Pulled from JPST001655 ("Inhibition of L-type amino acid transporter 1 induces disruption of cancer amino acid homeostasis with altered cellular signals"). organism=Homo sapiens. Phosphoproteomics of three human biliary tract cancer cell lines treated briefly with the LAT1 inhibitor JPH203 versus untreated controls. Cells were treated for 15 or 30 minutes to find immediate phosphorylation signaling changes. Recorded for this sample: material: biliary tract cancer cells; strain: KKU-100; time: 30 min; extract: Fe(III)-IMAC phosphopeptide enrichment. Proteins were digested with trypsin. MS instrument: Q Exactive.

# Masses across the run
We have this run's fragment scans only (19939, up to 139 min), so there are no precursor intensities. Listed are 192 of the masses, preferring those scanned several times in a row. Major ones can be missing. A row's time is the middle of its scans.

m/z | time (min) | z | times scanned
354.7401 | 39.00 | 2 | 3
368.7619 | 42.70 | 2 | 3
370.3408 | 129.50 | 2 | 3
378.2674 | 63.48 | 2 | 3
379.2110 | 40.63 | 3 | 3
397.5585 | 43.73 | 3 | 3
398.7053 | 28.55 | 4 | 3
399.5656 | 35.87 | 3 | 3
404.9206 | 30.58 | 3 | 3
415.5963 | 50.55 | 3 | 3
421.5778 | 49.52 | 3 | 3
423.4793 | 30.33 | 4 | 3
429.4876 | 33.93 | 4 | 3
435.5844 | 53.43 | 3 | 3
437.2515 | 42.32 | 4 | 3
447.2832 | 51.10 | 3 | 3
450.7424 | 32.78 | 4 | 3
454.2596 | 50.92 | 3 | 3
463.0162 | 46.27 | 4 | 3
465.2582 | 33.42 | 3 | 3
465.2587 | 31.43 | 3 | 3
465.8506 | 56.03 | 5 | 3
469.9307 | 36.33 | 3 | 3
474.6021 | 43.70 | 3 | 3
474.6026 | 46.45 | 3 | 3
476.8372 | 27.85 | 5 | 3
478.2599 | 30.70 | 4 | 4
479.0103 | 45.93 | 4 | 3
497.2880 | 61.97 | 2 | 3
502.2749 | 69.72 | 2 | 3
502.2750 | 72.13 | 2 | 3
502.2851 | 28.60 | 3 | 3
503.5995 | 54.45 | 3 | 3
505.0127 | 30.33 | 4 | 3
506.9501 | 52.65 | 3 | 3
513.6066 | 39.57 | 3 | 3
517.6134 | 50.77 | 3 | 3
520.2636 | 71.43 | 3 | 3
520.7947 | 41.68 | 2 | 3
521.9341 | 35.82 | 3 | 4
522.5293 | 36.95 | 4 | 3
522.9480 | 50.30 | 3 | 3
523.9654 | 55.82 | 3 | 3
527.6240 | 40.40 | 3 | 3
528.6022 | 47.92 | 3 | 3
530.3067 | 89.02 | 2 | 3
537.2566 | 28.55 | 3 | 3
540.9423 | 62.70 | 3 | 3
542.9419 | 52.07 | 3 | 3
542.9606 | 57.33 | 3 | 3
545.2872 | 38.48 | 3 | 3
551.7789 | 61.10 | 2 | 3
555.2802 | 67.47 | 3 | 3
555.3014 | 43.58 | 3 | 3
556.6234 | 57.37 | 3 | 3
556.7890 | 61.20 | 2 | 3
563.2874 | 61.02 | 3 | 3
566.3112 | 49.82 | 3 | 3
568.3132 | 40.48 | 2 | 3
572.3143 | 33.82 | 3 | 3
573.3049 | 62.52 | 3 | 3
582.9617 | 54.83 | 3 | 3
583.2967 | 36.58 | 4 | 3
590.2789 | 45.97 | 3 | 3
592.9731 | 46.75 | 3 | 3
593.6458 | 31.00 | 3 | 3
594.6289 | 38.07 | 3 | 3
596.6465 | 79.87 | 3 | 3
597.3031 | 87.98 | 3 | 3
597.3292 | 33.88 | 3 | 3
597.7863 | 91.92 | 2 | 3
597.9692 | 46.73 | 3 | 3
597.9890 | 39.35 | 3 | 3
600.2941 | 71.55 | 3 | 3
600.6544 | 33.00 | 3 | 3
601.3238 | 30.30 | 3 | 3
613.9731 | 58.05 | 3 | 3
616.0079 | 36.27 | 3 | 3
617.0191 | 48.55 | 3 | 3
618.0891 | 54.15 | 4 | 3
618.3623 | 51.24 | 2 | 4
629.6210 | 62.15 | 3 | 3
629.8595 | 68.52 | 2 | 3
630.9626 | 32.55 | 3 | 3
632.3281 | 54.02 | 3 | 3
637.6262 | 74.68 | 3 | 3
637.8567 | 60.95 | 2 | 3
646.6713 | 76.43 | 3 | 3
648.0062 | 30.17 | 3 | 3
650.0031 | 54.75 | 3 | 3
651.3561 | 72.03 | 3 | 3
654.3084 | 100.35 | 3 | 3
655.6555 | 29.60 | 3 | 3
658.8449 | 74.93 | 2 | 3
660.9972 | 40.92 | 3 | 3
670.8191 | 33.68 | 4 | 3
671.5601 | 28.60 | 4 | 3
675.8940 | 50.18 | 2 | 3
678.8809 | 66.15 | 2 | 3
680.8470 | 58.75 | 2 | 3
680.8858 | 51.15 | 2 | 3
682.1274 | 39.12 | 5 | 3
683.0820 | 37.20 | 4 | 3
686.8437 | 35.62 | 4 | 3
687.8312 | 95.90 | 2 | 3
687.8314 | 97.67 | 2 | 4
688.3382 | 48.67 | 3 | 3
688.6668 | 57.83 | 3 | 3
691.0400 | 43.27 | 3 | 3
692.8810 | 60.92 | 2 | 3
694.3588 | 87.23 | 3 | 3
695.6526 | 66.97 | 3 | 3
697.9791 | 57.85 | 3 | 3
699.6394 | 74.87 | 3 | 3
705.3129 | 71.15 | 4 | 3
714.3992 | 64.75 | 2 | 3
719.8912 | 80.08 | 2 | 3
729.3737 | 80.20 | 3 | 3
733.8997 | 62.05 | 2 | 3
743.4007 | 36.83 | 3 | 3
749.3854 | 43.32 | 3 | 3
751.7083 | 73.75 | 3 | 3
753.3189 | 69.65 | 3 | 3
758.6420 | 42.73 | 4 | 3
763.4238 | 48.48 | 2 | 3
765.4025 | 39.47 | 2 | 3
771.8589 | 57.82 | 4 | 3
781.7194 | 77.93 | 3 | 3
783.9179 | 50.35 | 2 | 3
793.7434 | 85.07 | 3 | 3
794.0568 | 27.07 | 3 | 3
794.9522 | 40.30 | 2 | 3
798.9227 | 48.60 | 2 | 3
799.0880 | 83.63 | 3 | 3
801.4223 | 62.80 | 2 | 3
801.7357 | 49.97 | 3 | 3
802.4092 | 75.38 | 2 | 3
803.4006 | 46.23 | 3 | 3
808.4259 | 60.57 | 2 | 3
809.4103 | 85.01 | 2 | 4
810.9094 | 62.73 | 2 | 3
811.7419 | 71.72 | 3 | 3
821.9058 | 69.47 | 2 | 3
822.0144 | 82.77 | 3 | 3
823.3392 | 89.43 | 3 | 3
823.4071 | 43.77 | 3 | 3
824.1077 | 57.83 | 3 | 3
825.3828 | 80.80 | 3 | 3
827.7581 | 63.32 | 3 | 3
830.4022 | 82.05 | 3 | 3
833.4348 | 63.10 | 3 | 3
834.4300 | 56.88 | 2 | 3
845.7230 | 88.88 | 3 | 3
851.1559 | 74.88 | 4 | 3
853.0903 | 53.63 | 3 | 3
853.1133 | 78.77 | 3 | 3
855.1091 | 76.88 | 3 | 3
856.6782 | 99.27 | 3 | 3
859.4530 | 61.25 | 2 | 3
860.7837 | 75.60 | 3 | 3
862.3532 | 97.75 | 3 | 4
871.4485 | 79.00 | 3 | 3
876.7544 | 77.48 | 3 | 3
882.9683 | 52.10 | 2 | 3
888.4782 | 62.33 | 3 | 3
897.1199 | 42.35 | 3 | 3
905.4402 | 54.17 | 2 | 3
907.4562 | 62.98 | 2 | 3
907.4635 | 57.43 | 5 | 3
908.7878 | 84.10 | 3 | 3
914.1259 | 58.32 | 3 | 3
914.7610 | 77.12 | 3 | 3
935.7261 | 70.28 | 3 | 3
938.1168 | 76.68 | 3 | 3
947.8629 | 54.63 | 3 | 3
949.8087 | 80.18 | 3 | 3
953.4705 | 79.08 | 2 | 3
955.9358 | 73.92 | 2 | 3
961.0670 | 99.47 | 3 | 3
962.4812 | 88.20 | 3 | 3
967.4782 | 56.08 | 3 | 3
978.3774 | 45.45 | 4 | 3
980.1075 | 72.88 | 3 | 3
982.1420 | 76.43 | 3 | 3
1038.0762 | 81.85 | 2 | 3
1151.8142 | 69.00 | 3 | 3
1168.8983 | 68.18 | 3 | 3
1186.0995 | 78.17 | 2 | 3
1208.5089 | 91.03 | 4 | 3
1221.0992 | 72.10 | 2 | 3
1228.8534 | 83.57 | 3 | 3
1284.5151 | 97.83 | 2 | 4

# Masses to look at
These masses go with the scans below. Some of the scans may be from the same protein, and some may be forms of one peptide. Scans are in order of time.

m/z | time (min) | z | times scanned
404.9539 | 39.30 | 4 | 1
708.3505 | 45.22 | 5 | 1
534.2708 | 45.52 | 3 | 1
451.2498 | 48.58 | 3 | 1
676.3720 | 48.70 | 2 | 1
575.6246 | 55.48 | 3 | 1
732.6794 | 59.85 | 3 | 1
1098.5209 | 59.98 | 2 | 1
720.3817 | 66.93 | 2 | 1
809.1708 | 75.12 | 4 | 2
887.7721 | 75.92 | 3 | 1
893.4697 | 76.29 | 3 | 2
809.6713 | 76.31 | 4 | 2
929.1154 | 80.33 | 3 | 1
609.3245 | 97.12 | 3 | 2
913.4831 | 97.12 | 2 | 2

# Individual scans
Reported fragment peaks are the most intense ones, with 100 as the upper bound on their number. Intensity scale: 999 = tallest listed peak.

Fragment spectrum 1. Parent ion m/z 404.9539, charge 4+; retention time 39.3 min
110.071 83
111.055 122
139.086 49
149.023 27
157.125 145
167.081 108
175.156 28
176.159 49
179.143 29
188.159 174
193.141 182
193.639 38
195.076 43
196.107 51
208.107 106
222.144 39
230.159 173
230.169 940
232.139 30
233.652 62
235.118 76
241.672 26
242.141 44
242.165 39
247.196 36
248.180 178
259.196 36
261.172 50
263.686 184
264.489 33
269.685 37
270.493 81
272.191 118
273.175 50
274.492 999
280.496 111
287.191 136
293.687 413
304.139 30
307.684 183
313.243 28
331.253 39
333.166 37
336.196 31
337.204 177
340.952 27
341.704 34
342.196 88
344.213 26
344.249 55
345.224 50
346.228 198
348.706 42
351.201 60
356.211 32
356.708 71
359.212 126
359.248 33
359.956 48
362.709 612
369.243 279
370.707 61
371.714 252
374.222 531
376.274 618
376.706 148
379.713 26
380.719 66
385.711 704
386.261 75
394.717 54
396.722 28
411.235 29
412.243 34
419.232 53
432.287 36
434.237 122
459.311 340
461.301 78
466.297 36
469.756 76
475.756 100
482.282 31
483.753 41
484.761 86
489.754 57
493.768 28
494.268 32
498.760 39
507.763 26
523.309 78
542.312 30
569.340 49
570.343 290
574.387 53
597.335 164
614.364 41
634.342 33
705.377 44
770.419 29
Peak identities: 376.27 -> y1 +K(+229.16) | 523.31 -> y2 +M(+15.99) | 193.64 -> b1++ +(+229.16)-R | 242.17 -> b2++ +P | 614.36 -> b3 +M | 307.68 -> b3++ | 351.20 -> b4++ +S | 359.25 -> y1-NH3 | 459.31 -> y2-CH4SO | 634.34 -> y3-H2O | 466.30 -> b2-NH3 | 233.65 -> b2-NH3++ | 597.34 -> b3-NH3 | 342.20 -> b4-H2O++ | 770.42 -> b5-H3PO4 | 385.71 -> b5-H3PO4++ | 434.24 -> b6-H3PO4++ | 498.76 -> b7-H3PO4++ | 230.17 -> whole tag
Possible sequences:
  (+229.16)-RPMSS(+79.97)PEM(+15.99)K(+229.16) | medium
  (+229.16)-RPMS(+79.97)SPEM(+15.99)K(+229.16) | very low
Source protein: Host cell factor 1 (HCFC1, P51610)

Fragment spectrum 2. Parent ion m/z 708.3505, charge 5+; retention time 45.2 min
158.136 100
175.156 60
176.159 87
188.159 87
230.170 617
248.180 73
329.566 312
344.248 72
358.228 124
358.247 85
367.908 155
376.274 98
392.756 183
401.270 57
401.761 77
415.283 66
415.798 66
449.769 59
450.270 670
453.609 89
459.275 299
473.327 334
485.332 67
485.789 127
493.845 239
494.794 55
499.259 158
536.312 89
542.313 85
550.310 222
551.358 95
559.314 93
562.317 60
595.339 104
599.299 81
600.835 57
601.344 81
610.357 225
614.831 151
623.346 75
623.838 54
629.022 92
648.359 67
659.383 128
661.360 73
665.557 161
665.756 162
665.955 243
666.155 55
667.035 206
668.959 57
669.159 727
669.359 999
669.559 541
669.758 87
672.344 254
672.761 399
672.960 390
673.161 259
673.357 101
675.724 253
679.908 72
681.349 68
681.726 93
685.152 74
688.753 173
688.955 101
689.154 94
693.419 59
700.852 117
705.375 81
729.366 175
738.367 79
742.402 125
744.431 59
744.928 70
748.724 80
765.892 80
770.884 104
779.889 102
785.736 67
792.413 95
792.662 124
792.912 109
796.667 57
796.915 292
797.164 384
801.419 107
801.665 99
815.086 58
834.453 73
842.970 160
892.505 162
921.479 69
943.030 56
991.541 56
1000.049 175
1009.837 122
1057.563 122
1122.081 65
Peak identities: nothing assigned
Possible sequences: unidentified

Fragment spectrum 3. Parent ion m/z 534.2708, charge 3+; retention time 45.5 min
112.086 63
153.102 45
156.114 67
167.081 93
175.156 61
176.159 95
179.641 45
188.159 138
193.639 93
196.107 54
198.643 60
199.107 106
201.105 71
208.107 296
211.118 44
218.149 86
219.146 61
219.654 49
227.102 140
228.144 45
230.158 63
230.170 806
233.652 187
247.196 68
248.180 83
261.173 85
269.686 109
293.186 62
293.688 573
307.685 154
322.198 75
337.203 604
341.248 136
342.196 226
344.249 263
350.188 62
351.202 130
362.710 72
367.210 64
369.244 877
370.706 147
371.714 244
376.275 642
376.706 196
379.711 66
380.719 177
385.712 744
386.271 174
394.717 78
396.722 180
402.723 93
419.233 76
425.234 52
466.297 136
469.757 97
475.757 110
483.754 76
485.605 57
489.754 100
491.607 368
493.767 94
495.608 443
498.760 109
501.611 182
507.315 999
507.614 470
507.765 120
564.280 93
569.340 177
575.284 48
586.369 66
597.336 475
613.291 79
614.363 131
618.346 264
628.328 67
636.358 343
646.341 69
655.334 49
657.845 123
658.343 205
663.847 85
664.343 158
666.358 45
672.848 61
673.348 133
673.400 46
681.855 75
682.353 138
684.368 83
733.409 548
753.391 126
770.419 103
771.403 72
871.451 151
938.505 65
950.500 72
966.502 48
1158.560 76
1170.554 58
Peak identities: 376.28 -> y1 +K(+229.16) | 507.32 -> y2 +M | 636.36 -> y3 +E | 733.41 -> y4 +P | 367.21 -> y4++ | 386.27 -> b1 +(+229.16)-R | 193.64 -> b1++ | 614.36 -> b3 +PM | 307.69 -> b3++ | 351.20 -> b4++ +S | 618.35 -> y3-H2O | 466.30 -> b2-NH3 | 233.65 -> b2-NH3++ | 597.34 -> b3-NH3 | 684.37 -> b4-NH3 | 342.20 -> b4-H2O++ | 770.42 -> b5-H3PO4 | 385.71 -> b5-H3PO4++ | 498.76 -> b7-H3PO4++ | 564.28 -> b8-H3PO4++ | 586.37 -> a3 | 501.61 -> precursor-H3PO4+++ | 112.09 -> Imm-R-NH3 | 230.17 -> whole tag
Possible sequences:
  (+229.16)-RPMSS(+79.97)PEMK(+229.16) | fairly high
  (+229.16)-RPMS(+79.97)SPEMK(+229.16) | very low
Source protein: Host cell factor 1 (HCFC1, P51610)

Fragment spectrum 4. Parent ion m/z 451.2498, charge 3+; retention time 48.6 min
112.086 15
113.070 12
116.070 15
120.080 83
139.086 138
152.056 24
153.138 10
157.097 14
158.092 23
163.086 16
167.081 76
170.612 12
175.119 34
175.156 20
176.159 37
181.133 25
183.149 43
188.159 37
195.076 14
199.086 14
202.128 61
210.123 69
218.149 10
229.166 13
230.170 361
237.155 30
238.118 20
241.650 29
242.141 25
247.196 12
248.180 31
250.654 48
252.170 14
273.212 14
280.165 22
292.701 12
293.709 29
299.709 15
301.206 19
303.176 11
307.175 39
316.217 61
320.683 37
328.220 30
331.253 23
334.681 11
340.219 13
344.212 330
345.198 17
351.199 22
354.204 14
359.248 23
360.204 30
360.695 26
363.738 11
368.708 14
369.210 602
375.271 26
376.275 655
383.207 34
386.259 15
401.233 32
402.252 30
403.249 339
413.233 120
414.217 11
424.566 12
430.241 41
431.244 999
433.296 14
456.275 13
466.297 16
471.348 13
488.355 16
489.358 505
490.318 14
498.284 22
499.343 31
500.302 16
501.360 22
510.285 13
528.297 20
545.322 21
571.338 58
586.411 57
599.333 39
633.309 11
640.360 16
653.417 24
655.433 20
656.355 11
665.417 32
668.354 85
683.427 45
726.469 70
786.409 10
Peak identities: 376.28 -> y1 +K(+229.16) | 489.36 -> y2 +L | 586.41 -> y3 +P | 293.71 -> y3++ | 344.21 -> b1 +(+229.16)-N | 431.24 -> b2 +S | 528.30 -> b3 +P | 599.33 -> b4 +A | 359.25 -> y1-NH3 | 471.35 -> y2-H2O | 655.43 -> y4-H3PO4 | 328.22 -> y4-H3PO4++ | 726.47 -> y5-H3PO4 | 363.74 -> y5-H3PO4++ | 413.23 -> b2-H2O | 414.22 -> b2-NH3 | 510.29 -> b3-H2O | 668.35 -> b5-H3PO4 | 316.22 -> a1 | 403.25 -> a2 | 500.30 -> a3 | 571.34 -> a4 | 230.17 -> whole tag
Possible sequences:
  (+229.16)-NSPAS(+79.97)PLK(+229.16) | high
Source protein: A-kinase anchor protein 10, mitochondrial (AKAP10, O43572)

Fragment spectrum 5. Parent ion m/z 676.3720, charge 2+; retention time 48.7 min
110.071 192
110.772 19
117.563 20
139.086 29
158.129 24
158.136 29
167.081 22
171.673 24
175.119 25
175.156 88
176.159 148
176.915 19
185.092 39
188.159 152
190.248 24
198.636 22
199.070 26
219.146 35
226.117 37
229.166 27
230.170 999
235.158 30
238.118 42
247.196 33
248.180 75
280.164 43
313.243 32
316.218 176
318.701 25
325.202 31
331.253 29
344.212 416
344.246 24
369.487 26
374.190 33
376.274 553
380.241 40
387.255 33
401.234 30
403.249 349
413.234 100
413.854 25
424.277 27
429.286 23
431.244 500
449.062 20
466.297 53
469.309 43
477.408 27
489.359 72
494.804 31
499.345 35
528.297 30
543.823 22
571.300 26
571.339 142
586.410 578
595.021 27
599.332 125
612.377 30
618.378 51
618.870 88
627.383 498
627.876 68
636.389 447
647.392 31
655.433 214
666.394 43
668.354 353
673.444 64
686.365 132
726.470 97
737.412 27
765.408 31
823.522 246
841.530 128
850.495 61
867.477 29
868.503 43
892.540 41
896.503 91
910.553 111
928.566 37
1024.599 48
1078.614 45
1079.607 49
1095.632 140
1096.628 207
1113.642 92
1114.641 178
The same neutral mass as scan 4, at another charge and at about the same time. The peaks in common include scan 4's b1, b2, b3, b4, y1, y2 and y3.
Peak identities: 376.27 -> y1 +K(+229.16) | 489.36 -> y2 +L | 586.41 -> y3 +P | 344.21 -> b1 +(+229.16)-N | 431.24 -> b2 +S | 528.30 -> b3 +P | 599.33 -> b4 +A | 655.43 -> y4-H3PO4 | 726.47 -> y5-H3PO4 | 823.52 -> y6-H3PO4 | 910.55 -> y7-H3PO4 | 413.23 -> b2-H2O | 668.35 -> b5-H3PO4 | 765.41 -> b6-H3PO4 | 316.22 -> a1 | 403.25 -> a2 | 571.34 -> a4 | 627.38 -> precursor-H3PO4++ | 167.08 -> int. SP-H2O | 185.09 -> int. SP | 230.17 -> whole tag
Possible sequences:
  (+229.16)-NSPAS(+79.97)PLK(+229.16) | high
Source protein: A-kinase anchor protein 10, mitochondrial (AKAP10, O43572)

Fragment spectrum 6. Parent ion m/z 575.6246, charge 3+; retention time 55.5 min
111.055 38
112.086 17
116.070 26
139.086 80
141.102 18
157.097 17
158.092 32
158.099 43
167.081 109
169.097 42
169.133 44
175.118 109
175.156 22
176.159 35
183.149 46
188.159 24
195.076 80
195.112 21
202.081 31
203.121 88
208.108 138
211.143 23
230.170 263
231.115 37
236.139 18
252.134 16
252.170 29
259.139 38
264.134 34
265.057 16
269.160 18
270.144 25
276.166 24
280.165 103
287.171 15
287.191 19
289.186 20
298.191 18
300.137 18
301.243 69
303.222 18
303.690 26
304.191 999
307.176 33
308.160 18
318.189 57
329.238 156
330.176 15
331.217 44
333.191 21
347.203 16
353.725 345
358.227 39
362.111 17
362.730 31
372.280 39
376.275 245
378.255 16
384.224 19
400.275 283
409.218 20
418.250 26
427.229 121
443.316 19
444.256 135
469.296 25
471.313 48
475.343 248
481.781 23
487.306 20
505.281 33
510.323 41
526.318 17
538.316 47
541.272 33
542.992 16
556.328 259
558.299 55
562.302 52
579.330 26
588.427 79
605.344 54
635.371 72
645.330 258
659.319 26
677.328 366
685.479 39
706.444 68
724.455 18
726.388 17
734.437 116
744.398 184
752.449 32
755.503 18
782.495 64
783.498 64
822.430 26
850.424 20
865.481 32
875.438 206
Peak identities: 175.12 -> y1 +R | 276.17 -> y2 +T | 347.20 -> y3 +A | 444.26 -> y4 +P | 558.30 -> y5 +N | 645.33 -> y6 +S | 744.40 -> y7 +V | 875.44 -> y8 +M | 329.24 -> b1 +(+229.16)-V | 400.28 -> b2 +A | 487.31 -> b3 +S | 850.42 -> b6 +S(+79.97)PV | 158.09 -> y1-NH3 | 259.14 -> y2-NH3 | 330.18 -> y3-NH3 | 427.23 -> y4-NH3 | 541.27 -> y5-NH3 | 726.39 -> y7-H2O | 469.30 -> b3-H2O | 556.33 -> b4-H3PO4 | 752.45 -> b6-H3PO4 | 301.24 -> a1 | 372.28 -> a2 | 822.43 -> a6 | 252.13 -> int. PAT-H2O | 270.14 -> int. PAT | 112.09 -> Imm-R-NH3 | 230.17 -> whole tag
Possible sequences:
  (+229.16)-VASS(+79.97)PVMVSNPATR | high
Source protein: Host cell factor 1 (HCFC1, P51610)

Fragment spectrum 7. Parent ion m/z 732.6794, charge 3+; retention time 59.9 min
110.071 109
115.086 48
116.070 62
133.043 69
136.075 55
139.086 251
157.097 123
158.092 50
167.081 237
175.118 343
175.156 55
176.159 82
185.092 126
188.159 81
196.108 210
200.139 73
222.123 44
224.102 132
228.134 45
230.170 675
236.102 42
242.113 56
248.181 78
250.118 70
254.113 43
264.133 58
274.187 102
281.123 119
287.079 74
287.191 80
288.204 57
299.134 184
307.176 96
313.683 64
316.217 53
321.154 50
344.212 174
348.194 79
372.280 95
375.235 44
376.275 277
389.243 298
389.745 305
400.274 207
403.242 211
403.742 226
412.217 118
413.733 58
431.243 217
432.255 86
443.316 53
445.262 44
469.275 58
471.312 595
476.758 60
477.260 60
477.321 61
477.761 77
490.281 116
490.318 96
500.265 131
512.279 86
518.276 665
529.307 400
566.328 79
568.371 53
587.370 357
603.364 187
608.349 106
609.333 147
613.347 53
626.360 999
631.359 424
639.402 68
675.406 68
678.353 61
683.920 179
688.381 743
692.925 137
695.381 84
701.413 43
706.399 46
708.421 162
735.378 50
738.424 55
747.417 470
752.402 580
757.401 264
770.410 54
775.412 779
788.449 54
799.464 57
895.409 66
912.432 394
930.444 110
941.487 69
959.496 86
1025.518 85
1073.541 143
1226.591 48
Peak identities: 175.12 -> y1 +R | 288.20 -> y2 +I | 375.24 -> y3 +S | 432.26 -> y4 +G | 529.31 -> y5 +P | 626.36 -> y6 +P | 313.68 -> y6++ | 344.21 -> b1 +(+229.16)-N | 431.24 -> b2 +S | 518.28 -> b3 +S | 631.36 -> b4 +L | 688.38 -> b5 +G | 775.41 -> b6 +S | 959.50 -> b8 +PS | 1073.54 -> b9 +N | 158.09 -> y1-NH3 | 512.28 -> y5-NH3 | 608.35 -> y6-H2O | 609.33 -> y6-NH3 | 695.38 -> y7-H3PO4 | 348.19 -> y7-H3PO4++ | 752.40 -> y8-H3PO4 | 912.43 -> y9-H3PO4 | 1025.52 -> y10-H3PO4 | 1226.59 -> y12-H3PO4 | 500.27 -> b3-H2O | 613.35 -> b4-H2O | 757.40 -> b6-H2O | 941.49 -> b8-H2O | 316.22 -> a1 | 490.28 -> a3 | 603.36 -> a4 | 747.42 -> a6 | 157.10 -> int. SP-CO | 167.08 -> int. SP-H2O | 185.09 -> int. SP | 200.14 -> int. NL-CO | 224.10 -> int. GSP-H2O | 228.13 -> int. NL | 242.11 -> int. GSP | 281.12 -> int. PSN-H2O | 299.13 -> int. PSN | 412.22 -> int. PSNL | 133.04 -> Imm-C(cam) | 230.17 -> whole tag
Possible sequences:
  (+229.16)-NSSLGSPSNLC(+57.02)GS(+79.97)PPGSIR | high
Source protein: RING finger protein unkempt homolog (UNK, Q9C0B0)

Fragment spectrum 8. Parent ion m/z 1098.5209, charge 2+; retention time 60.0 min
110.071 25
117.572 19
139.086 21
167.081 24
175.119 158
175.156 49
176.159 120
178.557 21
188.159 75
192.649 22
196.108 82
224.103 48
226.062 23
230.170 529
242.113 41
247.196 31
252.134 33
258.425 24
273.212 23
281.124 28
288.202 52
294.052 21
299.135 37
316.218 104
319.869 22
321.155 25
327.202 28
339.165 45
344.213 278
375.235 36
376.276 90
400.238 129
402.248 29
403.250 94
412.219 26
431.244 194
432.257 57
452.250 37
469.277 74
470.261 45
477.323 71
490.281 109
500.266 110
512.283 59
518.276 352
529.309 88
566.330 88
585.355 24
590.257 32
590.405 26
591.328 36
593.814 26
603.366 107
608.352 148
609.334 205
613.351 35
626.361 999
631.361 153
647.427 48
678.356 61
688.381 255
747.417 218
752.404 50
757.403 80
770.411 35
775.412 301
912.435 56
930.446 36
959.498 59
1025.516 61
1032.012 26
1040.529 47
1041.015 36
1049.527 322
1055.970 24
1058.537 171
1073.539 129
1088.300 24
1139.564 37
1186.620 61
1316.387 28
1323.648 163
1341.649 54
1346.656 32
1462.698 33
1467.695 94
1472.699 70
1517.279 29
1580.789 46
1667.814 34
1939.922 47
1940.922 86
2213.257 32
The same neutral mass as scan 7, in a different charge state and at about the same time. Shared peaks include that scan's b8, b9, y1, y2, y3, y4, y5 and y6.
Peak identities: 175.12 -> y1 +R | 288.20 -> y2 +I | 375.24 -> y3 +S | 432.26 -> y4 +G | 529.31 -> y5 +P | 626.36 -> y6 +P | 344.21 -> b1 +(+229.16)-N | 431.24 -> b2 +S | 518.28 -> b3 +S | 631.36 -> b4 +L | 688.38 -> b5 +G | 775.41 -> b6 +S | 959.50 -> b8 +PS | 1073.54 -> b9 +N | 1186.62 -> b10 +L | 1346.66 -> b11 +C(+57.02) | 512.28 -> y5-NH3 | 608.35 -> y6-H2O | 609.33 -> y6-NH3 | 752.40 -> y8-H3PO4 | 912.44 -> y9-H3PO4 | 1025.52 -> y10-H3PO4 | 1139.56 -> y11-H3PO4 | 1323.65 -> y13-H3PO4 | 1467.70 -> y15-H3PO4 | 1580.79 -> y16-H3PO4 | 1667.81 -> y17-H3PO4 | 500.27 -> b3-H2O | 613.35 -> b4-H2O | 757.40 -> b6-H2O | 1472.70 -> b13-H3PO4 | 316.22 -> a1 | 403.25 -> a2 | 490.28 -> a3 | 603.37 -> a4 | 747.42 -> a6 | 1049.53 -> precursor-H3PO4++ | 224.10 -> int. GSP-H2O | 242.11 -> int. GSP | 252.13 -> int. PPG | 281.12 -> int. PSN-H2O | 299.14 -> int. PSN | 339.17 -> int. PPGS | 412.22 -> int. PSNL | 452.25 -> int. PPGSI | 230.17 -> whole tag
Possible sequences:
  (+229.16)-NSSLGSPSNLC(+57.02)GS(+79.97)PPGSIR | high
Source protein: RING finger protein unkempt homolog (UNK, Q9C0B0)

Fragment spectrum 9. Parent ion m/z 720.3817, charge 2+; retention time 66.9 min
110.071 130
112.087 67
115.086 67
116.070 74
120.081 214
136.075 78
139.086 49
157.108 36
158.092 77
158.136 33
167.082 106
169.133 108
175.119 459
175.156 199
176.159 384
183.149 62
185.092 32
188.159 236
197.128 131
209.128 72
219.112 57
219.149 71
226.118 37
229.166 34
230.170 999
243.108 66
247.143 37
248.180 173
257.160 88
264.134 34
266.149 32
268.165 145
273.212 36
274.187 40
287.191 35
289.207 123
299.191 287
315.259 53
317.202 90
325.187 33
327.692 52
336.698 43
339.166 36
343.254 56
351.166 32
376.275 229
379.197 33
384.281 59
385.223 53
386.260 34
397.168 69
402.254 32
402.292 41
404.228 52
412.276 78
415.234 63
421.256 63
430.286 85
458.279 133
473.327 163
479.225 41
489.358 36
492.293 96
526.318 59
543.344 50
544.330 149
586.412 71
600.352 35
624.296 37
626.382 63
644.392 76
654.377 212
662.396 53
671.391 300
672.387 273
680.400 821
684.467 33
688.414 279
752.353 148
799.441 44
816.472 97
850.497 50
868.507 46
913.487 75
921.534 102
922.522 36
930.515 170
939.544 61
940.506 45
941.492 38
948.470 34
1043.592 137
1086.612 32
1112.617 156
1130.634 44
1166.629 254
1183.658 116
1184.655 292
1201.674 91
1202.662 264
Peak identities: 175.12 -> y1 +R | 274.19 -> y2 +V | 421.26 -> y3 +F | 492.29 -> y4 +A | 688.41 -> y6 +PV | 816.47 -> y7 +Q | 930.52 -> y8 +N | 1043.59 -> y9 +I | 397.17 -> b1 +(+229.16)-S(+79.97) | 624.30 -> b3 +IN | 752.35 -> b4 +Q | 948.47 -> b6 +PV | 157.11 -> y1-H2O | 158.09 -> y1-NH3 | 257.16 -> y2-NH3 | 404.23 -> y3-NH3 | 799.44 -> y7-NH3 | 913.49 -> y8-NH3 | 412.28 -> b2-H3PO4 | 526.32 -> b3-H3PO4 | 654.38 -> b4-H3PO4 | 850.50 -> b6-H3PO4 | 921.53 -> b7-H3PO4 | 671.39 -> precursor-H3PO4++ | 268.17 -> int. PVA | 325.19 -> int. QPV | 415.23 -> int. PVAF | 112.09 -> Imm-R-NH3 | 120.08 -> Imm-F | 230.17 -> whole tag
Possible sequences:
  (+229.16)-S(+79.97)INQPVAFVR | high
Source protein: SRA stem-loop-interacting RNA-binding protein, mitochondrial (SLIRP, Q9GZT3)

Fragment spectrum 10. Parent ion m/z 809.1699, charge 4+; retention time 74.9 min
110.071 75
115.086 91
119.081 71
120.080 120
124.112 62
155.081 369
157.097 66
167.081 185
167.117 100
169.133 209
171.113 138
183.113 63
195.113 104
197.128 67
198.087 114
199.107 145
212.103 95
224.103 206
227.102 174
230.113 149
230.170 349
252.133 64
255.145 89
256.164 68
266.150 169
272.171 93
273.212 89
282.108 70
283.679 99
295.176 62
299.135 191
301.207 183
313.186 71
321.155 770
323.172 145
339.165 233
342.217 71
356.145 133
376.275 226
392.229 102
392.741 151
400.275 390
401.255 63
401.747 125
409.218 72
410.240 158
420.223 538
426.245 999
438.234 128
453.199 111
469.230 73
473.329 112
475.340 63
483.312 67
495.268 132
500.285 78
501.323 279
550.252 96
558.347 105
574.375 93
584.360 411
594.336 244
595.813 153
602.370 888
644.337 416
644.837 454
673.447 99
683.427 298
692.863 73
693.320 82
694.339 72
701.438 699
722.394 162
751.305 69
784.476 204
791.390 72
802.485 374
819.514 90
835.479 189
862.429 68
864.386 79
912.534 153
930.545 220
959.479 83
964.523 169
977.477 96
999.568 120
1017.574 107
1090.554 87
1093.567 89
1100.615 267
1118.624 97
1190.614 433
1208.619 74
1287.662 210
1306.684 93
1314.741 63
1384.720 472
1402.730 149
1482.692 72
Peak identities: 272.17 -> y2 +PR | 426.25 -> y4 +PG | 693.32 -> y12++ | 1482.69 -> y13 +P | 791.39 -> y14++ +V | 301.21 -> b1 +(+229.16)-A | 400.28 -> b2 +V | 501.32 -> b3 +T | 602.37 -> b4 +T | 701.44 -> b5 +V | 802.49 -> b6 +T | 930.55 -> b7 +Q | 1017.57 -> b8 +S | 1118.62 -> b9 +T | 1314.74 -> b11 +PV | 255.15 -> y2-NH3 | 409.22 -> y4-NH3 | 495.27 -> y5-H3PO4 | 594.34 -> y6-H3PO4 | 722.39 -> y7-H3PO4 | 835.48 -> y8-H3PO4 | 964.52 -> y9-H3PO4 | 1093.57 -> y10-H3PO4 | 1190.61 -> y11-H3PO4 | 595.81 -> y11-H3PO4++ | 1287.66 -> y12-H3PO4 | 644.34 -> y12-H3PO4++ | 1384.72 -> y13-H3PO4 | 692.86 -> y13-H3PO4++ | 483.31 -> b3-H2O | 584.36 -> b4-H2O | 683.43 -> b5-H2O | 784.48 -> b6-H2O | 912.53 -> b7-H2O | 999.57 -> b8-H2O | 1100.62 -> b9-H2O | 273.21 -> a1 | 473.33 -> a3 | 574.38 -> a4 | 673.45 -> a5 | 155.08 -> int. PG | 167.12 -> int. PP-CO | 169.13 -> int. PV-CO | 171.11 -> int. TP-CO | 195.11 -> int. PP | 197.13 -> int. PV | 199.11 -> int. TP | 212.10 -> int. TQ-H2O | 227.10 -> int. PE | 230.11 -> int. TQ | 252.13 -> int. PGP | 339.17 -> int. PGPS | 356.15 -> int. PEE | 438.23 -> int. PGPSV | 453.20 -> int. PPEE | 469.23 -> int. PEEL | 550.25 -> int. PPPEE | 694.34 -> int. PPEELQ | 230.17 -> whole tag | 644.84 -> y12-H3PO4++ M+1
Possible sequences:
  (+229.16)-AVTTVTQSTPVPGPSVPPPEELQVS(+79.97)PGPR | high
Source protein: Host cell factor 1 (HCFC1, P51610)

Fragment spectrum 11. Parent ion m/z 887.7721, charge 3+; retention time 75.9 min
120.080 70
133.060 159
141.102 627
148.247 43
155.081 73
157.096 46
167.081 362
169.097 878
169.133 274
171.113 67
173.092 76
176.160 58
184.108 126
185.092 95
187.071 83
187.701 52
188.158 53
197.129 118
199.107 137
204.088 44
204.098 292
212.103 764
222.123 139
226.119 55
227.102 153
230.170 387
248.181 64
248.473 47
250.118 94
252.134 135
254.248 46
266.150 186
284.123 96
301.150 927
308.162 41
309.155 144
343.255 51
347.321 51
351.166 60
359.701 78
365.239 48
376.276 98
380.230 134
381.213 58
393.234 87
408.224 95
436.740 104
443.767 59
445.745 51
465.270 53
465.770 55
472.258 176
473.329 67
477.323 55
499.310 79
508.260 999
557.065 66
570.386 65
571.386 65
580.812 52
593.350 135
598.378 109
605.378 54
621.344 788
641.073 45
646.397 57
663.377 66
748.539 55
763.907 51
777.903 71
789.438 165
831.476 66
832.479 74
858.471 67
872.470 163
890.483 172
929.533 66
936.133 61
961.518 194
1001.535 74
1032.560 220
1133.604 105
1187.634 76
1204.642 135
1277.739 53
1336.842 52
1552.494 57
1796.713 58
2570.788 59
Peak identities: 133.06 -> y1 +N | 204.10 -> y2 +A | 301.15 -> y3 +P | 393.23 -> b1 +(+229.16)-Y | 508.26 -> b2 +D | 621.34 -> b3 +I | 789.44 -> b5 +PA | 890.48 -> b6 +T | 961.52 -> b7 +A | 1032.56 -> b8 +A | 1133.60 -> b9 +T | 1204.64 -> b10 +A | 187.07 -> y2-NH3 | 284.12 -> y3-NH3 | 872.47 -> b6-H2O | 365.24 -> a1 | 593.35 -> a3 | 309.16 -> int. PNP | 408.22 -> int. PNPV | 230.17 -> whole tag
Possible sequences:
  (+229.16)-YDIPATAATATSPTPNPVPS(+79.97)VPAN | medium
  (+229.16)-YDIPATAATATSPT(+79.97)PNPVPSVPAN | very low
  (+229.16)-YDIPATAATATS(+79.97)PTPNPVPSVPAN | very low
Source protein: Host cell factor 1 (HCFC1, P51610)

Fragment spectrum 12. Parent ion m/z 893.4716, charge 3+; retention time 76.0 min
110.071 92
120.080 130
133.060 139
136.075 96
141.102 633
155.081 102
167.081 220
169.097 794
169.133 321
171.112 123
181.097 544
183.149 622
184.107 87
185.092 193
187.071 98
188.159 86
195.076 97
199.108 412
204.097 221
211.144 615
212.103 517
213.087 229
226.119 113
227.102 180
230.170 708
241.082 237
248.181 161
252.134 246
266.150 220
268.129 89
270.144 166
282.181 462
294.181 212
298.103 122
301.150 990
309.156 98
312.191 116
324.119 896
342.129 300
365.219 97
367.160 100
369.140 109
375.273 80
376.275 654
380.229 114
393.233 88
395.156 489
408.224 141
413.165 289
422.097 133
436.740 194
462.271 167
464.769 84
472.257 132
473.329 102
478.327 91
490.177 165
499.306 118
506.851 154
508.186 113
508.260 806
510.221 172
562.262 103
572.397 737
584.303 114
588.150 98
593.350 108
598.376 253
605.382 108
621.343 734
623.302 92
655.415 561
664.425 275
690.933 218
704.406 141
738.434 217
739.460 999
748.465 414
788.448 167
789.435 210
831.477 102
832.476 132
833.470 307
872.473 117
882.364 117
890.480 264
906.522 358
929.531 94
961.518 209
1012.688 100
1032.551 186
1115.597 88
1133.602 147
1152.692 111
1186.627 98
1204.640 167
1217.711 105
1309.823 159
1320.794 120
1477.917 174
Peak identities: 301.15 -> y3 +ANP | 584.30 -> y6 +SVP | 393.23 -> b1 +(+229.16)-Y | 508.26 -> b2 +D | 621.34 -> b3 +I | 789.44 -> b5 +PA | 890.48 -> b6 +T | 961.52 -> b7 +A | 1032.55 -> b8 +A | 1133.60 -> b9 +T | 1204.64 -> b10 +A | 212.10 -> y2-H2O | 213.09 -> y2-NH3 | 872.47 -> b6-H2O | 1115.60 -> b9-H2O | 1186.63 -> b10-H2O | 593.35 -> a3 | 136.08 -> Imm-Y | 230.17 -> whole tag
Possible sequences:
  (+229.16)-YDIPATAATATSPTPNPVPSVPANP | fairly high
Source protein: Host cell factor 1 (HCFC1, P51610)

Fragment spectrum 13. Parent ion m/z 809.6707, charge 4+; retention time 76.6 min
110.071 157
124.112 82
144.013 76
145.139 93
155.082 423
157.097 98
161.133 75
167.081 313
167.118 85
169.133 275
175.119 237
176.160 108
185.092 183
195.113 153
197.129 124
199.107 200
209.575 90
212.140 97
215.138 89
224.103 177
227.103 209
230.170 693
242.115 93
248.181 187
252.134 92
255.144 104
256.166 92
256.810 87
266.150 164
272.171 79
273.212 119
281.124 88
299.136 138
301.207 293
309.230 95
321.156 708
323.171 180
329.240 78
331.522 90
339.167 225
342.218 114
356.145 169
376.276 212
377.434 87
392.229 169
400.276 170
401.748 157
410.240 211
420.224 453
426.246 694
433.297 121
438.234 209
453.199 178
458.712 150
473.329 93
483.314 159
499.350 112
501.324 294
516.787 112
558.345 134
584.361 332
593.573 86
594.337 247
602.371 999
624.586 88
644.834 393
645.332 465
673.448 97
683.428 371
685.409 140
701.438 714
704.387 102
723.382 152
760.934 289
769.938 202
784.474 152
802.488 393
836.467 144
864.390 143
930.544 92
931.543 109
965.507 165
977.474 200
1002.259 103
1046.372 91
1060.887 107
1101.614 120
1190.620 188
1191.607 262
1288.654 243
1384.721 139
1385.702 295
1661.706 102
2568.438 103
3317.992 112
Peak identities: 175.12 -> y1 +R | 272.17 -> y2 +P | 426.25 -> y4 +PG | 301.21 -> b1 +(+229.16)-A | 400.28 -> b2 +V | 501.32 -> b3 +T | 602.37 -> b4 +T | 701.44 -> b5 +V | 802.49 -> b6 +T | 930.54 -> b7 +Q | 255.14 -> y2-NH3 | 594.34 -> y6-H2O | 723.38 -> y7-NH3 | 836.47 -> y8-NH3 | 965.51 -> y9-NH3 | 1190.62 -> y11-H2O | 1191.61 -> y11-NH3 | 1288.65 -> y12-NH3 | 644.83 -> y12-NH3++ | 1384.72 -> y13-H2O | 1385.70 -> y13-NH3 | 483.31 -> b3-H2O | 584.36 -> b4-H2O | 683.43 -> b5-H2O | 784.47 -> b6-H2O | 273.21 -> a1 | 473.33 -> a3 | 673.45 -> a5 | 224.10 -> int. GPS-H2O | 242.12 -> int. GPS | 252.13 -> int. PGP | 339.17 -> int. PGPS | 356.15 -> int. PEE | 438.23 -> int. PGPSV | 453.20 -> int. PPEE | 230.17 -> whole tag | 645.33 -> y12-NH3++ M+1 | 931.54 -> b7 M+1
Possible sequences:
  (+229.16)-AVTTVTQST(+79.97)PVPGPSVPPPEELQVSPGPR isolated at M+2 | very low
  (+229.16)-AVTTVTQS(+79.97)TPVPGPSVPPPEELQVSPGPR isolated at M+2 | very low
  (+229.16)-AVTTVTQSTPVPGPSVPPPEELQVS(+79.97)PGPR isolated at M+2 | very low
  (+229.16)-AVTTVTQSTPVPGPS(+79.97)VPPPEELQVSPGPR isolated at M+2 | very low
Source protein: Host cell factor 1 (HCFC1, P51610)

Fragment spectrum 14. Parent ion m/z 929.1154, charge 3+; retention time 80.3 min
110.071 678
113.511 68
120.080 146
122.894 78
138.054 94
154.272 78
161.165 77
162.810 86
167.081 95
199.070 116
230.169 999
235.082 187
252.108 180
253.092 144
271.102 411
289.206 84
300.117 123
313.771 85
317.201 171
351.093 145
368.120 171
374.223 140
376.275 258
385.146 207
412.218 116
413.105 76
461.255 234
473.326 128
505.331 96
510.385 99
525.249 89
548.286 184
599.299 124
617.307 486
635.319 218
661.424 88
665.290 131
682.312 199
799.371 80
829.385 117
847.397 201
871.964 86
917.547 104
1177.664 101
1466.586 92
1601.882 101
Peak identities: 271.10 -> y2 +HD | 385.15 -> y3 +N | 682.31 -> y6 +PSI | 829.39 -> y7 +F | 317.20 -> b1 +(+229.16)-S | 374.22 -> b2 +G | 461.26 -> b3 +S | 548.29 -> b4 +S | 635.32 -> b5 +S | 847.40 -> b7 +PD | 253.09 -> y2-H2O | 368.12 -> y3-NH3 | 665.29 -> y6-NH3 | 617.31 -> b5-H2O | 289.21 -> a1 | 252.11 -> int. NH | 300.12 -> int. SPD | 412.22 -> int. PSIN | 505.33 -> int. K(+229.16)F | 110.07 -> Imm-H | 120.08 -> Imm-F | 230.17 -> whole tag
Possible sequences:
  (+229.16)-SGSSSPDS(+79.97)EITELK(+229.16)FPSINHD | low
  (+229.16)-SGSSSPDSEIT(+79.97)ELK(+229.16)FPSINHD | very low
Source protein: CTP synthase 1 (CTPS1, P17812)

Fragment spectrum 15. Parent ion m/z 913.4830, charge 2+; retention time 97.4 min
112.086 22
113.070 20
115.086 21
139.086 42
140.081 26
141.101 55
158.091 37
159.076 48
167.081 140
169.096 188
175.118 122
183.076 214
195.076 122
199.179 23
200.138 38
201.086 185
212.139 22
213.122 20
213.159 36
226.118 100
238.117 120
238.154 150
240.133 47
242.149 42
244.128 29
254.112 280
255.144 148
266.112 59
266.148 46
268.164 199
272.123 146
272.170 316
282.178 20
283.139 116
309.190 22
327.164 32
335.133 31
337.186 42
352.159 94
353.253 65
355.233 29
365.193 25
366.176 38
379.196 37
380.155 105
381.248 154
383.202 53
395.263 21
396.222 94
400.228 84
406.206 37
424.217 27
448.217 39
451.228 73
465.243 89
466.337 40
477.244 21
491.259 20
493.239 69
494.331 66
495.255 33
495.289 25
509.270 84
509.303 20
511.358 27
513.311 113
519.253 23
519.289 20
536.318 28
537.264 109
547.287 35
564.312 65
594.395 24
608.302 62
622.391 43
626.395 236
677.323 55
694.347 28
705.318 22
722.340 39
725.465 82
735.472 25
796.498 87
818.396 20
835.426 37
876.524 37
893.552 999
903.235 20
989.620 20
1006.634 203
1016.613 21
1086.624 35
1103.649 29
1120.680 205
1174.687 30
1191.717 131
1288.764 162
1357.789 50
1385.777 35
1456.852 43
Peak identities: 175.12 -> y1 +R | 272.17 -> y2 +P | 400.23 -> y3 +Q | 513.31 -> y4 +L | 626.40 -> y5 +L | 725.47 -> y6 +V | 796.50 -> y7 +A | 893.55 -> y8 +P | 1006.63 -> y9 +L | 1120.68 -> y10 +N | 1191.72 -> y11 +A | 1288.76 -> y12 +P | 201.09 -> b2 +(+42.01)-AS | 272.12 -> b3 +A | 158.09 -> y1-NH3 | 255.14 -> y2-NH3 | 383.20 -> y3-NH3 | 876.52 -> y8-NH3 | 1103.65 -> y10-NH3 | 1174.69 -> y11-NH3 | 1357.79 -> y13-H3PO4 | 1456.85 -> y14-H3PO4 | 183.08 -> b2-H2O | 254.11 -> b3-H2O | 537.26 -> b6-H3PO4 | 608.30 -> b7-H3PO4 | 722.34 -> b8-H3PO4 | 835.43 -> b9-H3PO4 | 244.13 -> a3 | 141.10 -> int. PA-CO | 159.08 -> int. SA | 169.10 -> int. PA | 213.16 -> int. VL | 226.12 -> int. QP | 242.15 -> int. LQ | 268.16 -> int. PAV | 282.18 -> int. LPA | 283.14 -> int. PAN | 355.23 -> int. LLQ | 381.25 -> int. LPAV | 396.22 -> int. PANL | 494.33 -> int. PAVLL | 564.31 -> int. PANLPA | 622.39 -> int. PAVLLQ | 112.09 -> Imm-R-NH3
Possible sequences:
  (+42.01)-ASAVS(+79.97)PANLPAVLLQPR | high
Source protein: Host cell factor 1 (HCFC1, P51610)

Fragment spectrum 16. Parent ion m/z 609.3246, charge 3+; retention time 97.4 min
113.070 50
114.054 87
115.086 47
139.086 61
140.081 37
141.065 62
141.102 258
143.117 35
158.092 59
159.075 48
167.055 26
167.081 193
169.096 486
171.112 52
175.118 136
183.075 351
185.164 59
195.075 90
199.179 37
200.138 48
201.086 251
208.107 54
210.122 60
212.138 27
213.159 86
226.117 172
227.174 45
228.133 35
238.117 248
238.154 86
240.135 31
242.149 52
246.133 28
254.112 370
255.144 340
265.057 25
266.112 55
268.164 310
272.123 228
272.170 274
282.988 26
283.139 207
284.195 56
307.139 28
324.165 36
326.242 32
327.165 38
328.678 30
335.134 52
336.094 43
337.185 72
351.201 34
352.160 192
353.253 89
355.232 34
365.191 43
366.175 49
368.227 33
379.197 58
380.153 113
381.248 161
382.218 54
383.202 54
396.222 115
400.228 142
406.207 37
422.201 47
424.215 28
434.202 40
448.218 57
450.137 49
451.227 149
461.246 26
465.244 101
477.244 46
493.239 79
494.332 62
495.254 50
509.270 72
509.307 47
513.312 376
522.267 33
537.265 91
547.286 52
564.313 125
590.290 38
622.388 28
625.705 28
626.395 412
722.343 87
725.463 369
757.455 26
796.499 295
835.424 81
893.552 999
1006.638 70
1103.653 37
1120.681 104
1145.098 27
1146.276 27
Same neutral mass as scan 15, at another charge and at about the same time. The peaks in common include scan 15's y3, y4, y5, y6, y7, y8, y9 and y10.
Peak identities: 175.12 -> y1 +R | 272.17 -> y2 +P | 400.23 -> y3 +Q | 513.31 -> y4 +L | 626.40 -> y5 +L | 725.46 -> y6 +V | 796.50 -> y7 +A | 893.55 -> y8 +P | 1006.64 -> y9 +L | 1120.68 -> y10 +N | 114.05 -> b1 +(+42.01)-A | 201.09 -> b2 +S | 272.12 -> b3 +A | 158.09 -> y1-NH3 | 255.14 -> y2-NH3 | 382.22 -> y3-H2O | 383.20 -> y3-NH3 | 1103.65 -> y10-NH3 | 183.08 -> b2-H2O | 254.11 -> b3-H2O | 537.27 -> b6-H3PO4 | 722.34 -> b8-H3PO4 | 835.42 -> b9-H3PO4 | 141.07 -> int. SA-H2O | 141.10 -> int. PA-CO | 143.12 -> int. AV-CO | 159.08 -> int. SA | 169.10 -> int. PA | 171.11 -> int. AV | 185.16 -> int. VL-CO | 199.18 -> int. LL-CO | 200.14 -> int. NL-CO | 213.16 -> int. VL | 226.12 -> int. QP | 227.17 -> int. LL | 228.13 -> int. NL | 242.15 -> int. LQ | 265.06 -> int. S(+79.97)P | 268.16 -> int. PAV | 283.14 -> int. PAN | 284.20 -> int. AVL | 326.24 -> int. VLL | 336.09 -> int. S(+79.97)PA | 355.23 -> int. LLQ | 381.25 -> int. LPAV | 396.22 -> int. PANL | 450.14 -> int. S(+79.97)PAN | 494.33 -> int. PAVLL | 564.31 -> int. PANLPA | 622.39 -> int. PAVLLQ
Possible sequences:
  (+42.01)-ASAVS(+79.97)PANLPAVLLQPR | high
Source protein: Host cell factor 1 (HCFC1, P51610)

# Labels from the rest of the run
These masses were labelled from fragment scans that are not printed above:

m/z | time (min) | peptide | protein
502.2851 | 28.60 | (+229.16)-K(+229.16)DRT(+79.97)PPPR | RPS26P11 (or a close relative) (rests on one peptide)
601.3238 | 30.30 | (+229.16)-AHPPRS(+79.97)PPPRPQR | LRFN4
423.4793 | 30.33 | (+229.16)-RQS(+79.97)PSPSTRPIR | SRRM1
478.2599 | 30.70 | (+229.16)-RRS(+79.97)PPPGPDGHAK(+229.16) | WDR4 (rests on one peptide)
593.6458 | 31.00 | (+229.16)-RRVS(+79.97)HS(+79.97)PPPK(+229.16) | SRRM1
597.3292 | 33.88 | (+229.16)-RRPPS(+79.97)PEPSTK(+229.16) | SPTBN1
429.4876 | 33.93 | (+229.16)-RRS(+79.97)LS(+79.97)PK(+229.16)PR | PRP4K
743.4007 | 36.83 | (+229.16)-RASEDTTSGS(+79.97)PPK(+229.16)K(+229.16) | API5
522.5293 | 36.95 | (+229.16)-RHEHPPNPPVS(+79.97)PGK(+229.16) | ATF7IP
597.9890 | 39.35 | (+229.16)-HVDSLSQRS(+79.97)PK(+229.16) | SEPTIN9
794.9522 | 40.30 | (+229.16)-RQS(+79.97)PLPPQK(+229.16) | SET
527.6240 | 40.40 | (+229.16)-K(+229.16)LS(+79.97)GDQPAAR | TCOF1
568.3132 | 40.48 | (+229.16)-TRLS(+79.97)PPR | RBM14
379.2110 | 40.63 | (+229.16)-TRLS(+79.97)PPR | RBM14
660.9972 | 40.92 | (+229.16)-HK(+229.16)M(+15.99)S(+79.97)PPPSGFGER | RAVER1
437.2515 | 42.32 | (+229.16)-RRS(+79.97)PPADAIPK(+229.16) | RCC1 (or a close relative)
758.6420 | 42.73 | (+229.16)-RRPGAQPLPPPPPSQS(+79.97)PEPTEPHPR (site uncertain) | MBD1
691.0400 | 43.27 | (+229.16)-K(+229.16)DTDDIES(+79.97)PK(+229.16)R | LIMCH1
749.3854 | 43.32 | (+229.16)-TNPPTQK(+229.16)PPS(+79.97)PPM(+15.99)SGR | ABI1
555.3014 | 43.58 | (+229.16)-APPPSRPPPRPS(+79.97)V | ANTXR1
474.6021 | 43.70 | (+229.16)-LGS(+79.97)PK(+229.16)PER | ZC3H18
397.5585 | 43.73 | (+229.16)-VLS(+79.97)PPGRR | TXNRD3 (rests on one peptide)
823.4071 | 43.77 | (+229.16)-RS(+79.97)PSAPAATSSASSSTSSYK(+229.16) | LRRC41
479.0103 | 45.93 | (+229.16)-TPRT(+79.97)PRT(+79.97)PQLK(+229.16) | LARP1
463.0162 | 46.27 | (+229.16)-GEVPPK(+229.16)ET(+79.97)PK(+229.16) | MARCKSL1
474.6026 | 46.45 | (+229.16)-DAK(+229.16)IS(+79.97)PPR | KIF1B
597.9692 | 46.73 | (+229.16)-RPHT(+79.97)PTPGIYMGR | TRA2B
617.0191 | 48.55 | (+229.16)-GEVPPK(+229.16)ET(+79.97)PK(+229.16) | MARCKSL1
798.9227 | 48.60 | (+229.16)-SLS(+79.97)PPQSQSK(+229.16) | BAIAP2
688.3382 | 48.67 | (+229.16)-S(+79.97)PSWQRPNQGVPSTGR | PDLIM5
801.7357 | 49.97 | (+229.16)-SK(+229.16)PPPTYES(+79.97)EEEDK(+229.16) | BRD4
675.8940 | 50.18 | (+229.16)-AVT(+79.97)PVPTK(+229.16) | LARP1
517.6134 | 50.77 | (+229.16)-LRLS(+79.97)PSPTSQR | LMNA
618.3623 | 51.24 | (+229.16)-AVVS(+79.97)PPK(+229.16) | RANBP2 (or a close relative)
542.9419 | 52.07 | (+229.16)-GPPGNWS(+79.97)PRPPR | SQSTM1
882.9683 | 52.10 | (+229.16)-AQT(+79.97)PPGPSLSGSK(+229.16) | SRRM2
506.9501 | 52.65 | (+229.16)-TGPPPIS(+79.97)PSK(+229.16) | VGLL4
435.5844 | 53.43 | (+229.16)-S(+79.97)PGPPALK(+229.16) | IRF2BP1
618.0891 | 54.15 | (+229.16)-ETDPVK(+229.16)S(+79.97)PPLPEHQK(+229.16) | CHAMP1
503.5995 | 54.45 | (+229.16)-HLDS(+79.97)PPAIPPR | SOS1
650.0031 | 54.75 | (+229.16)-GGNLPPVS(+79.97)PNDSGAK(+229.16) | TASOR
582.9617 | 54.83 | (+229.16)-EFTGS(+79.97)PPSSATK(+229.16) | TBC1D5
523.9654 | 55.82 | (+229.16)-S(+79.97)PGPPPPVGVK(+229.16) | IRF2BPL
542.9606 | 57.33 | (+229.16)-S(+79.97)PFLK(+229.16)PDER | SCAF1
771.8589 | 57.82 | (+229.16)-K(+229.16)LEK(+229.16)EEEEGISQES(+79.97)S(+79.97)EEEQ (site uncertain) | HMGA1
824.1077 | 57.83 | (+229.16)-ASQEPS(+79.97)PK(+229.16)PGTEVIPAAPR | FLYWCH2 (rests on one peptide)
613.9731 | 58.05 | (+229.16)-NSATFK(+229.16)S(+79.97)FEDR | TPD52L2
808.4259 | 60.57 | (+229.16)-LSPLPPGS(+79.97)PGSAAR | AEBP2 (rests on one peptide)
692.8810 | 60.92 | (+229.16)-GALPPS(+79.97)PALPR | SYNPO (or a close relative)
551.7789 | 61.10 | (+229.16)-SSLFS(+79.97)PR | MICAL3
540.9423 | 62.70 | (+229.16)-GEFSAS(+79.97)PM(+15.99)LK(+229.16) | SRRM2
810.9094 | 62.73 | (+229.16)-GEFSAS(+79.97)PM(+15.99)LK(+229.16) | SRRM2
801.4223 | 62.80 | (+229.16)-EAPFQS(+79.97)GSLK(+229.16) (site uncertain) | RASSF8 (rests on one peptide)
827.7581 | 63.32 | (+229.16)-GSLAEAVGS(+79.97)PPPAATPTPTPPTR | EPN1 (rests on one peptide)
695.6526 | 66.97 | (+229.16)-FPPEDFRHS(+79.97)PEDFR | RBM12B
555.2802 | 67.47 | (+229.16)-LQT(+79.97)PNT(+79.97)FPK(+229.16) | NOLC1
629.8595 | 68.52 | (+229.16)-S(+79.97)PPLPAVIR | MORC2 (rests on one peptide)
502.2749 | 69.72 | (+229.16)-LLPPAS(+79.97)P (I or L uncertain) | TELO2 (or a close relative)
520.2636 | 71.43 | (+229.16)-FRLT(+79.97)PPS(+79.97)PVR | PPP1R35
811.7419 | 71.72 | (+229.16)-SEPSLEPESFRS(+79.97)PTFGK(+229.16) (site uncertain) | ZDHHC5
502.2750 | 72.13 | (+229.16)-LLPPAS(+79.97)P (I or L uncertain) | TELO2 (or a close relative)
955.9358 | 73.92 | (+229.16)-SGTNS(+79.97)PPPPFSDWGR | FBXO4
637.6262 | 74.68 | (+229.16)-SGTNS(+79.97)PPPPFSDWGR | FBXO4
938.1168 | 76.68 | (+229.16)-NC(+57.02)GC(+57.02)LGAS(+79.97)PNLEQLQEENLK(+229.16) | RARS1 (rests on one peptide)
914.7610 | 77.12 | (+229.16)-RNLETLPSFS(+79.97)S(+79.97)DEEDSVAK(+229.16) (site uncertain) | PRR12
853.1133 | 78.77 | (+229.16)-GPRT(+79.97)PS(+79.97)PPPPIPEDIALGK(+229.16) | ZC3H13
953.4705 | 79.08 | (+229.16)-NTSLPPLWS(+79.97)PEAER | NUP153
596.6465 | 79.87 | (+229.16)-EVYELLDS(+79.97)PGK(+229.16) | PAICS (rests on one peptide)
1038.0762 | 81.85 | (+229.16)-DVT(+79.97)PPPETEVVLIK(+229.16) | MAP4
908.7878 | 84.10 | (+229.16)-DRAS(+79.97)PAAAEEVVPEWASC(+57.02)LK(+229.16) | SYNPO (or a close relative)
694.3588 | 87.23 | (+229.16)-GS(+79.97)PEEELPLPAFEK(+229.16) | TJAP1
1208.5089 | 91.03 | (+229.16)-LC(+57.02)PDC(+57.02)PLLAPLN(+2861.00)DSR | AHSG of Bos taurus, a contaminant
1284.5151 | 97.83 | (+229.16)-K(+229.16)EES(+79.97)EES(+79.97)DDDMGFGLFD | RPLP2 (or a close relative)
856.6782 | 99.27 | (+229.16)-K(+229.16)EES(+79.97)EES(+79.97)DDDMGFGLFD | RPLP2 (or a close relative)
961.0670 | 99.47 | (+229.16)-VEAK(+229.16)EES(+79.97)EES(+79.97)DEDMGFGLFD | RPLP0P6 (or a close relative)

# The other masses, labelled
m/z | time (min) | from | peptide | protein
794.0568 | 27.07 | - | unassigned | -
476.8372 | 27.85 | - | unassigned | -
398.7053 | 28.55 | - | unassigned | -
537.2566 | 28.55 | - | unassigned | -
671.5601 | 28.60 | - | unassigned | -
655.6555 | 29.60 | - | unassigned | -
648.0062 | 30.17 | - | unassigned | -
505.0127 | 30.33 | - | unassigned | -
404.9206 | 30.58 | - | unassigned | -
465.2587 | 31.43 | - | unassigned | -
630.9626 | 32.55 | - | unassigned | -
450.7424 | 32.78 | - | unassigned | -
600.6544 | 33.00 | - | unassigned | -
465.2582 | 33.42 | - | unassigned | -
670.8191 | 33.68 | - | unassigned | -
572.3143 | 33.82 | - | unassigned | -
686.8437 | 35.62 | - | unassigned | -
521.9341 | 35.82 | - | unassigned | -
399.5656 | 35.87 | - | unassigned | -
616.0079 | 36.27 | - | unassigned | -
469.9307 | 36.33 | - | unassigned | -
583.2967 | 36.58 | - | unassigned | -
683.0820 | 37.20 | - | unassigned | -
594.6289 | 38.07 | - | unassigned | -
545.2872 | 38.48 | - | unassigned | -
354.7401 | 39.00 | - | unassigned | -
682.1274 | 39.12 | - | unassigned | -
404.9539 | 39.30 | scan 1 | (+229.16)-RPMSS(+79.97)PEM(+15.99)K(+229.16) (site uncertain) | HCFC1
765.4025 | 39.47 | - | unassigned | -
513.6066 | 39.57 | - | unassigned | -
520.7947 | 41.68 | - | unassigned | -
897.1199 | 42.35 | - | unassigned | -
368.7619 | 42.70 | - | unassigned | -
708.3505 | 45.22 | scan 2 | unassigned | -
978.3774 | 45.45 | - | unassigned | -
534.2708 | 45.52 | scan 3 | (+229.16)-RPMSS(+79.97)PEMK(+229.16) (site uncertain) | HCFC1
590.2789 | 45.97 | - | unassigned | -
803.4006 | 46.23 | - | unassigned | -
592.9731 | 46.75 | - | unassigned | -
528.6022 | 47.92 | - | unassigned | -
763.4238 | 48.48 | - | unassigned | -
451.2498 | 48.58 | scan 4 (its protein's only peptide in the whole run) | (+229.16)-NSPAS(+79.97)PLK(+229.16) | AKAP10 (rests on one peptide)
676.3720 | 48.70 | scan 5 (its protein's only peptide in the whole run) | (+229.16)-NSPAS(+79.97)PLK(+229.16) | AKAP10 (rests on one peptide)
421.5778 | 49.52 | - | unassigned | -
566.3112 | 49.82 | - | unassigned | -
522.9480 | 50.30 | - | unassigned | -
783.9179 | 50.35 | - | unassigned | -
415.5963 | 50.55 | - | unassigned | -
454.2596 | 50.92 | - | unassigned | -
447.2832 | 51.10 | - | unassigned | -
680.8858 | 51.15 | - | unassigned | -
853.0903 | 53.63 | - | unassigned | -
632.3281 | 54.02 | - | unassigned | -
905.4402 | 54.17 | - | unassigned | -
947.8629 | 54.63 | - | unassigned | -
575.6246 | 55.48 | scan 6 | (+229.16)-VASS(+79.97)PVMVSNPATR | HCFC1
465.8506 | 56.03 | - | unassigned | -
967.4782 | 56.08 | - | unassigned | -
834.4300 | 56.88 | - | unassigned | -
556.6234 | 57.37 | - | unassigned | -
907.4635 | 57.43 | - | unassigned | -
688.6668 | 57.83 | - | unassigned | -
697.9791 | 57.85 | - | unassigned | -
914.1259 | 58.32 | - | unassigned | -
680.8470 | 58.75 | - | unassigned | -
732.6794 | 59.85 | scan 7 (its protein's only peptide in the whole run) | (+229.16)-NSSLGSPSNLC(+57.02)GS(+79.97)PPGSIR | UNK (rests on one peptide)
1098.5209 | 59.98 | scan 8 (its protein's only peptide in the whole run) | (+229.16)-NSSLGSPSNLC(+57.02)GS(+79.97)PPGSIR | UNK (rests on one peptide)
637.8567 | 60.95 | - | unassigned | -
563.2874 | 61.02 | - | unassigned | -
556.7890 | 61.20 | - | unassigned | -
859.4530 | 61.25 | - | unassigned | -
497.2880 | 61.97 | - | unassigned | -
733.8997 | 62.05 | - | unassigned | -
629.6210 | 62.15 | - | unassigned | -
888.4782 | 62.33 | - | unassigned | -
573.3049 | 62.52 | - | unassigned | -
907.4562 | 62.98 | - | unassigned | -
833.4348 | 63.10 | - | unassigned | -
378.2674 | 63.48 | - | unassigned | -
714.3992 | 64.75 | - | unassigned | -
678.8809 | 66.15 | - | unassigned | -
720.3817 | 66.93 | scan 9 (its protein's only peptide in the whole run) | (+229.16)-S(+79.97)INQPVAFVR | SLIRP (rests on one peptide)
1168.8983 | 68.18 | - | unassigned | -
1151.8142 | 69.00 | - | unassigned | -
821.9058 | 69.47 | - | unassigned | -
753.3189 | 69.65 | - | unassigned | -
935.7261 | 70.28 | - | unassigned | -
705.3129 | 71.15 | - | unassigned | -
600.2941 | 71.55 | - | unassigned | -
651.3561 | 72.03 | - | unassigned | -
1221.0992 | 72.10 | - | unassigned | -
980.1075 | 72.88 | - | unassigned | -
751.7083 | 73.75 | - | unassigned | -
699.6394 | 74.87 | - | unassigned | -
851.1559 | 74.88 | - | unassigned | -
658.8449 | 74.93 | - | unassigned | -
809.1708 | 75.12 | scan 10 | (+229.16)-AVTTVTQSTPVPGPSVPPPEELQVS(+79.97)PGPR | HCFC1
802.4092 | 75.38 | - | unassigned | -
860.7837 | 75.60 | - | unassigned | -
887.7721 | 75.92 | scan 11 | (+229.16)-YDIPATAATATSPTPNPVPS(+79.97)VPAN (site uncertain) | HCFC1
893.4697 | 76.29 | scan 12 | (+229.16)-YDIPATAATATSPTPNPVPSVPANP | HCFC1
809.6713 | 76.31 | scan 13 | (+229.16)-AVTTVTQST(+79.97)PVPGPSVPPPEELQVSPGPR isolated at M+2 (site uncertain) | HCFC1
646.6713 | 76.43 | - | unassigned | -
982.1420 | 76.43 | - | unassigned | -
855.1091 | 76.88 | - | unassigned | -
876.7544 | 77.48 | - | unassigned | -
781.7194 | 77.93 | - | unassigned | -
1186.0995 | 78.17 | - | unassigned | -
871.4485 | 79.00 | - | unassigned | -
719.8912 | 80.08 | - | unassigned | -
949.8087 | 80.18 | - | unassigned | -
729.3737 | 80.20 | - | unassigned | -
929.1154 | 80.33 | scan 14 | (+229.16)-SGSSSPDS(+79.97)EITELK(+229.16)FPSINHD (site uncertain) | CTPS1
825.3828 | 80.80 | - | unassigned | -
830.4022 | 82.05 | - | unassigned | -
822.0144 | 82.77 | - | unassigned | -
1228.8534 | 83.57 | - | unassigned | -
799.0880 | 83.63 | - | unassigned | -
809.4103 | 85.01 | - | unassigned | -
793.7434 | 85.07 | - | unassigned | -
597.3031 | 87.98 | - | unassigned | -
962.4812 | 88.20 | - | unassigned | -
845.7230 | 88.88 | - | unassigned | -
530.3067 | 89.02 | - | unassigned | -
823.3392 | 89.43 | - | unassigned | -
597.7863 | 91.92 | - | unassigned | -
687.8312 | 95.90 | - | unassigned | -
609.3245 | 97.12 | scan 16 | (+42.01)-ASAVS(+79.97)PANLPAVLLQPR | HCFC1
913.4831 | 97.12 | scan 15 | (+42.01)-ASAVS(+79.97)PANLPAVLLQPR | HCFC1
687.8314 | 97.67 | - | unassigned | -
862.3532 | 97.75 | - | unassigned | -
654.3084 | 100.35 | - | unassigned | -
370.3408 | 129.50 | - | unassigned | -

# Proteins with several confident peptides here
- Scans 1, 3, 6, 10, 11, 12, 13, 15 and 16: 6 peptides of Host cell factor 1 (HCFC1, P51610). These scans cover residues 2-18, 400-424, 595-608, 1483-1511 and 2016-2024 of its 2035 residues.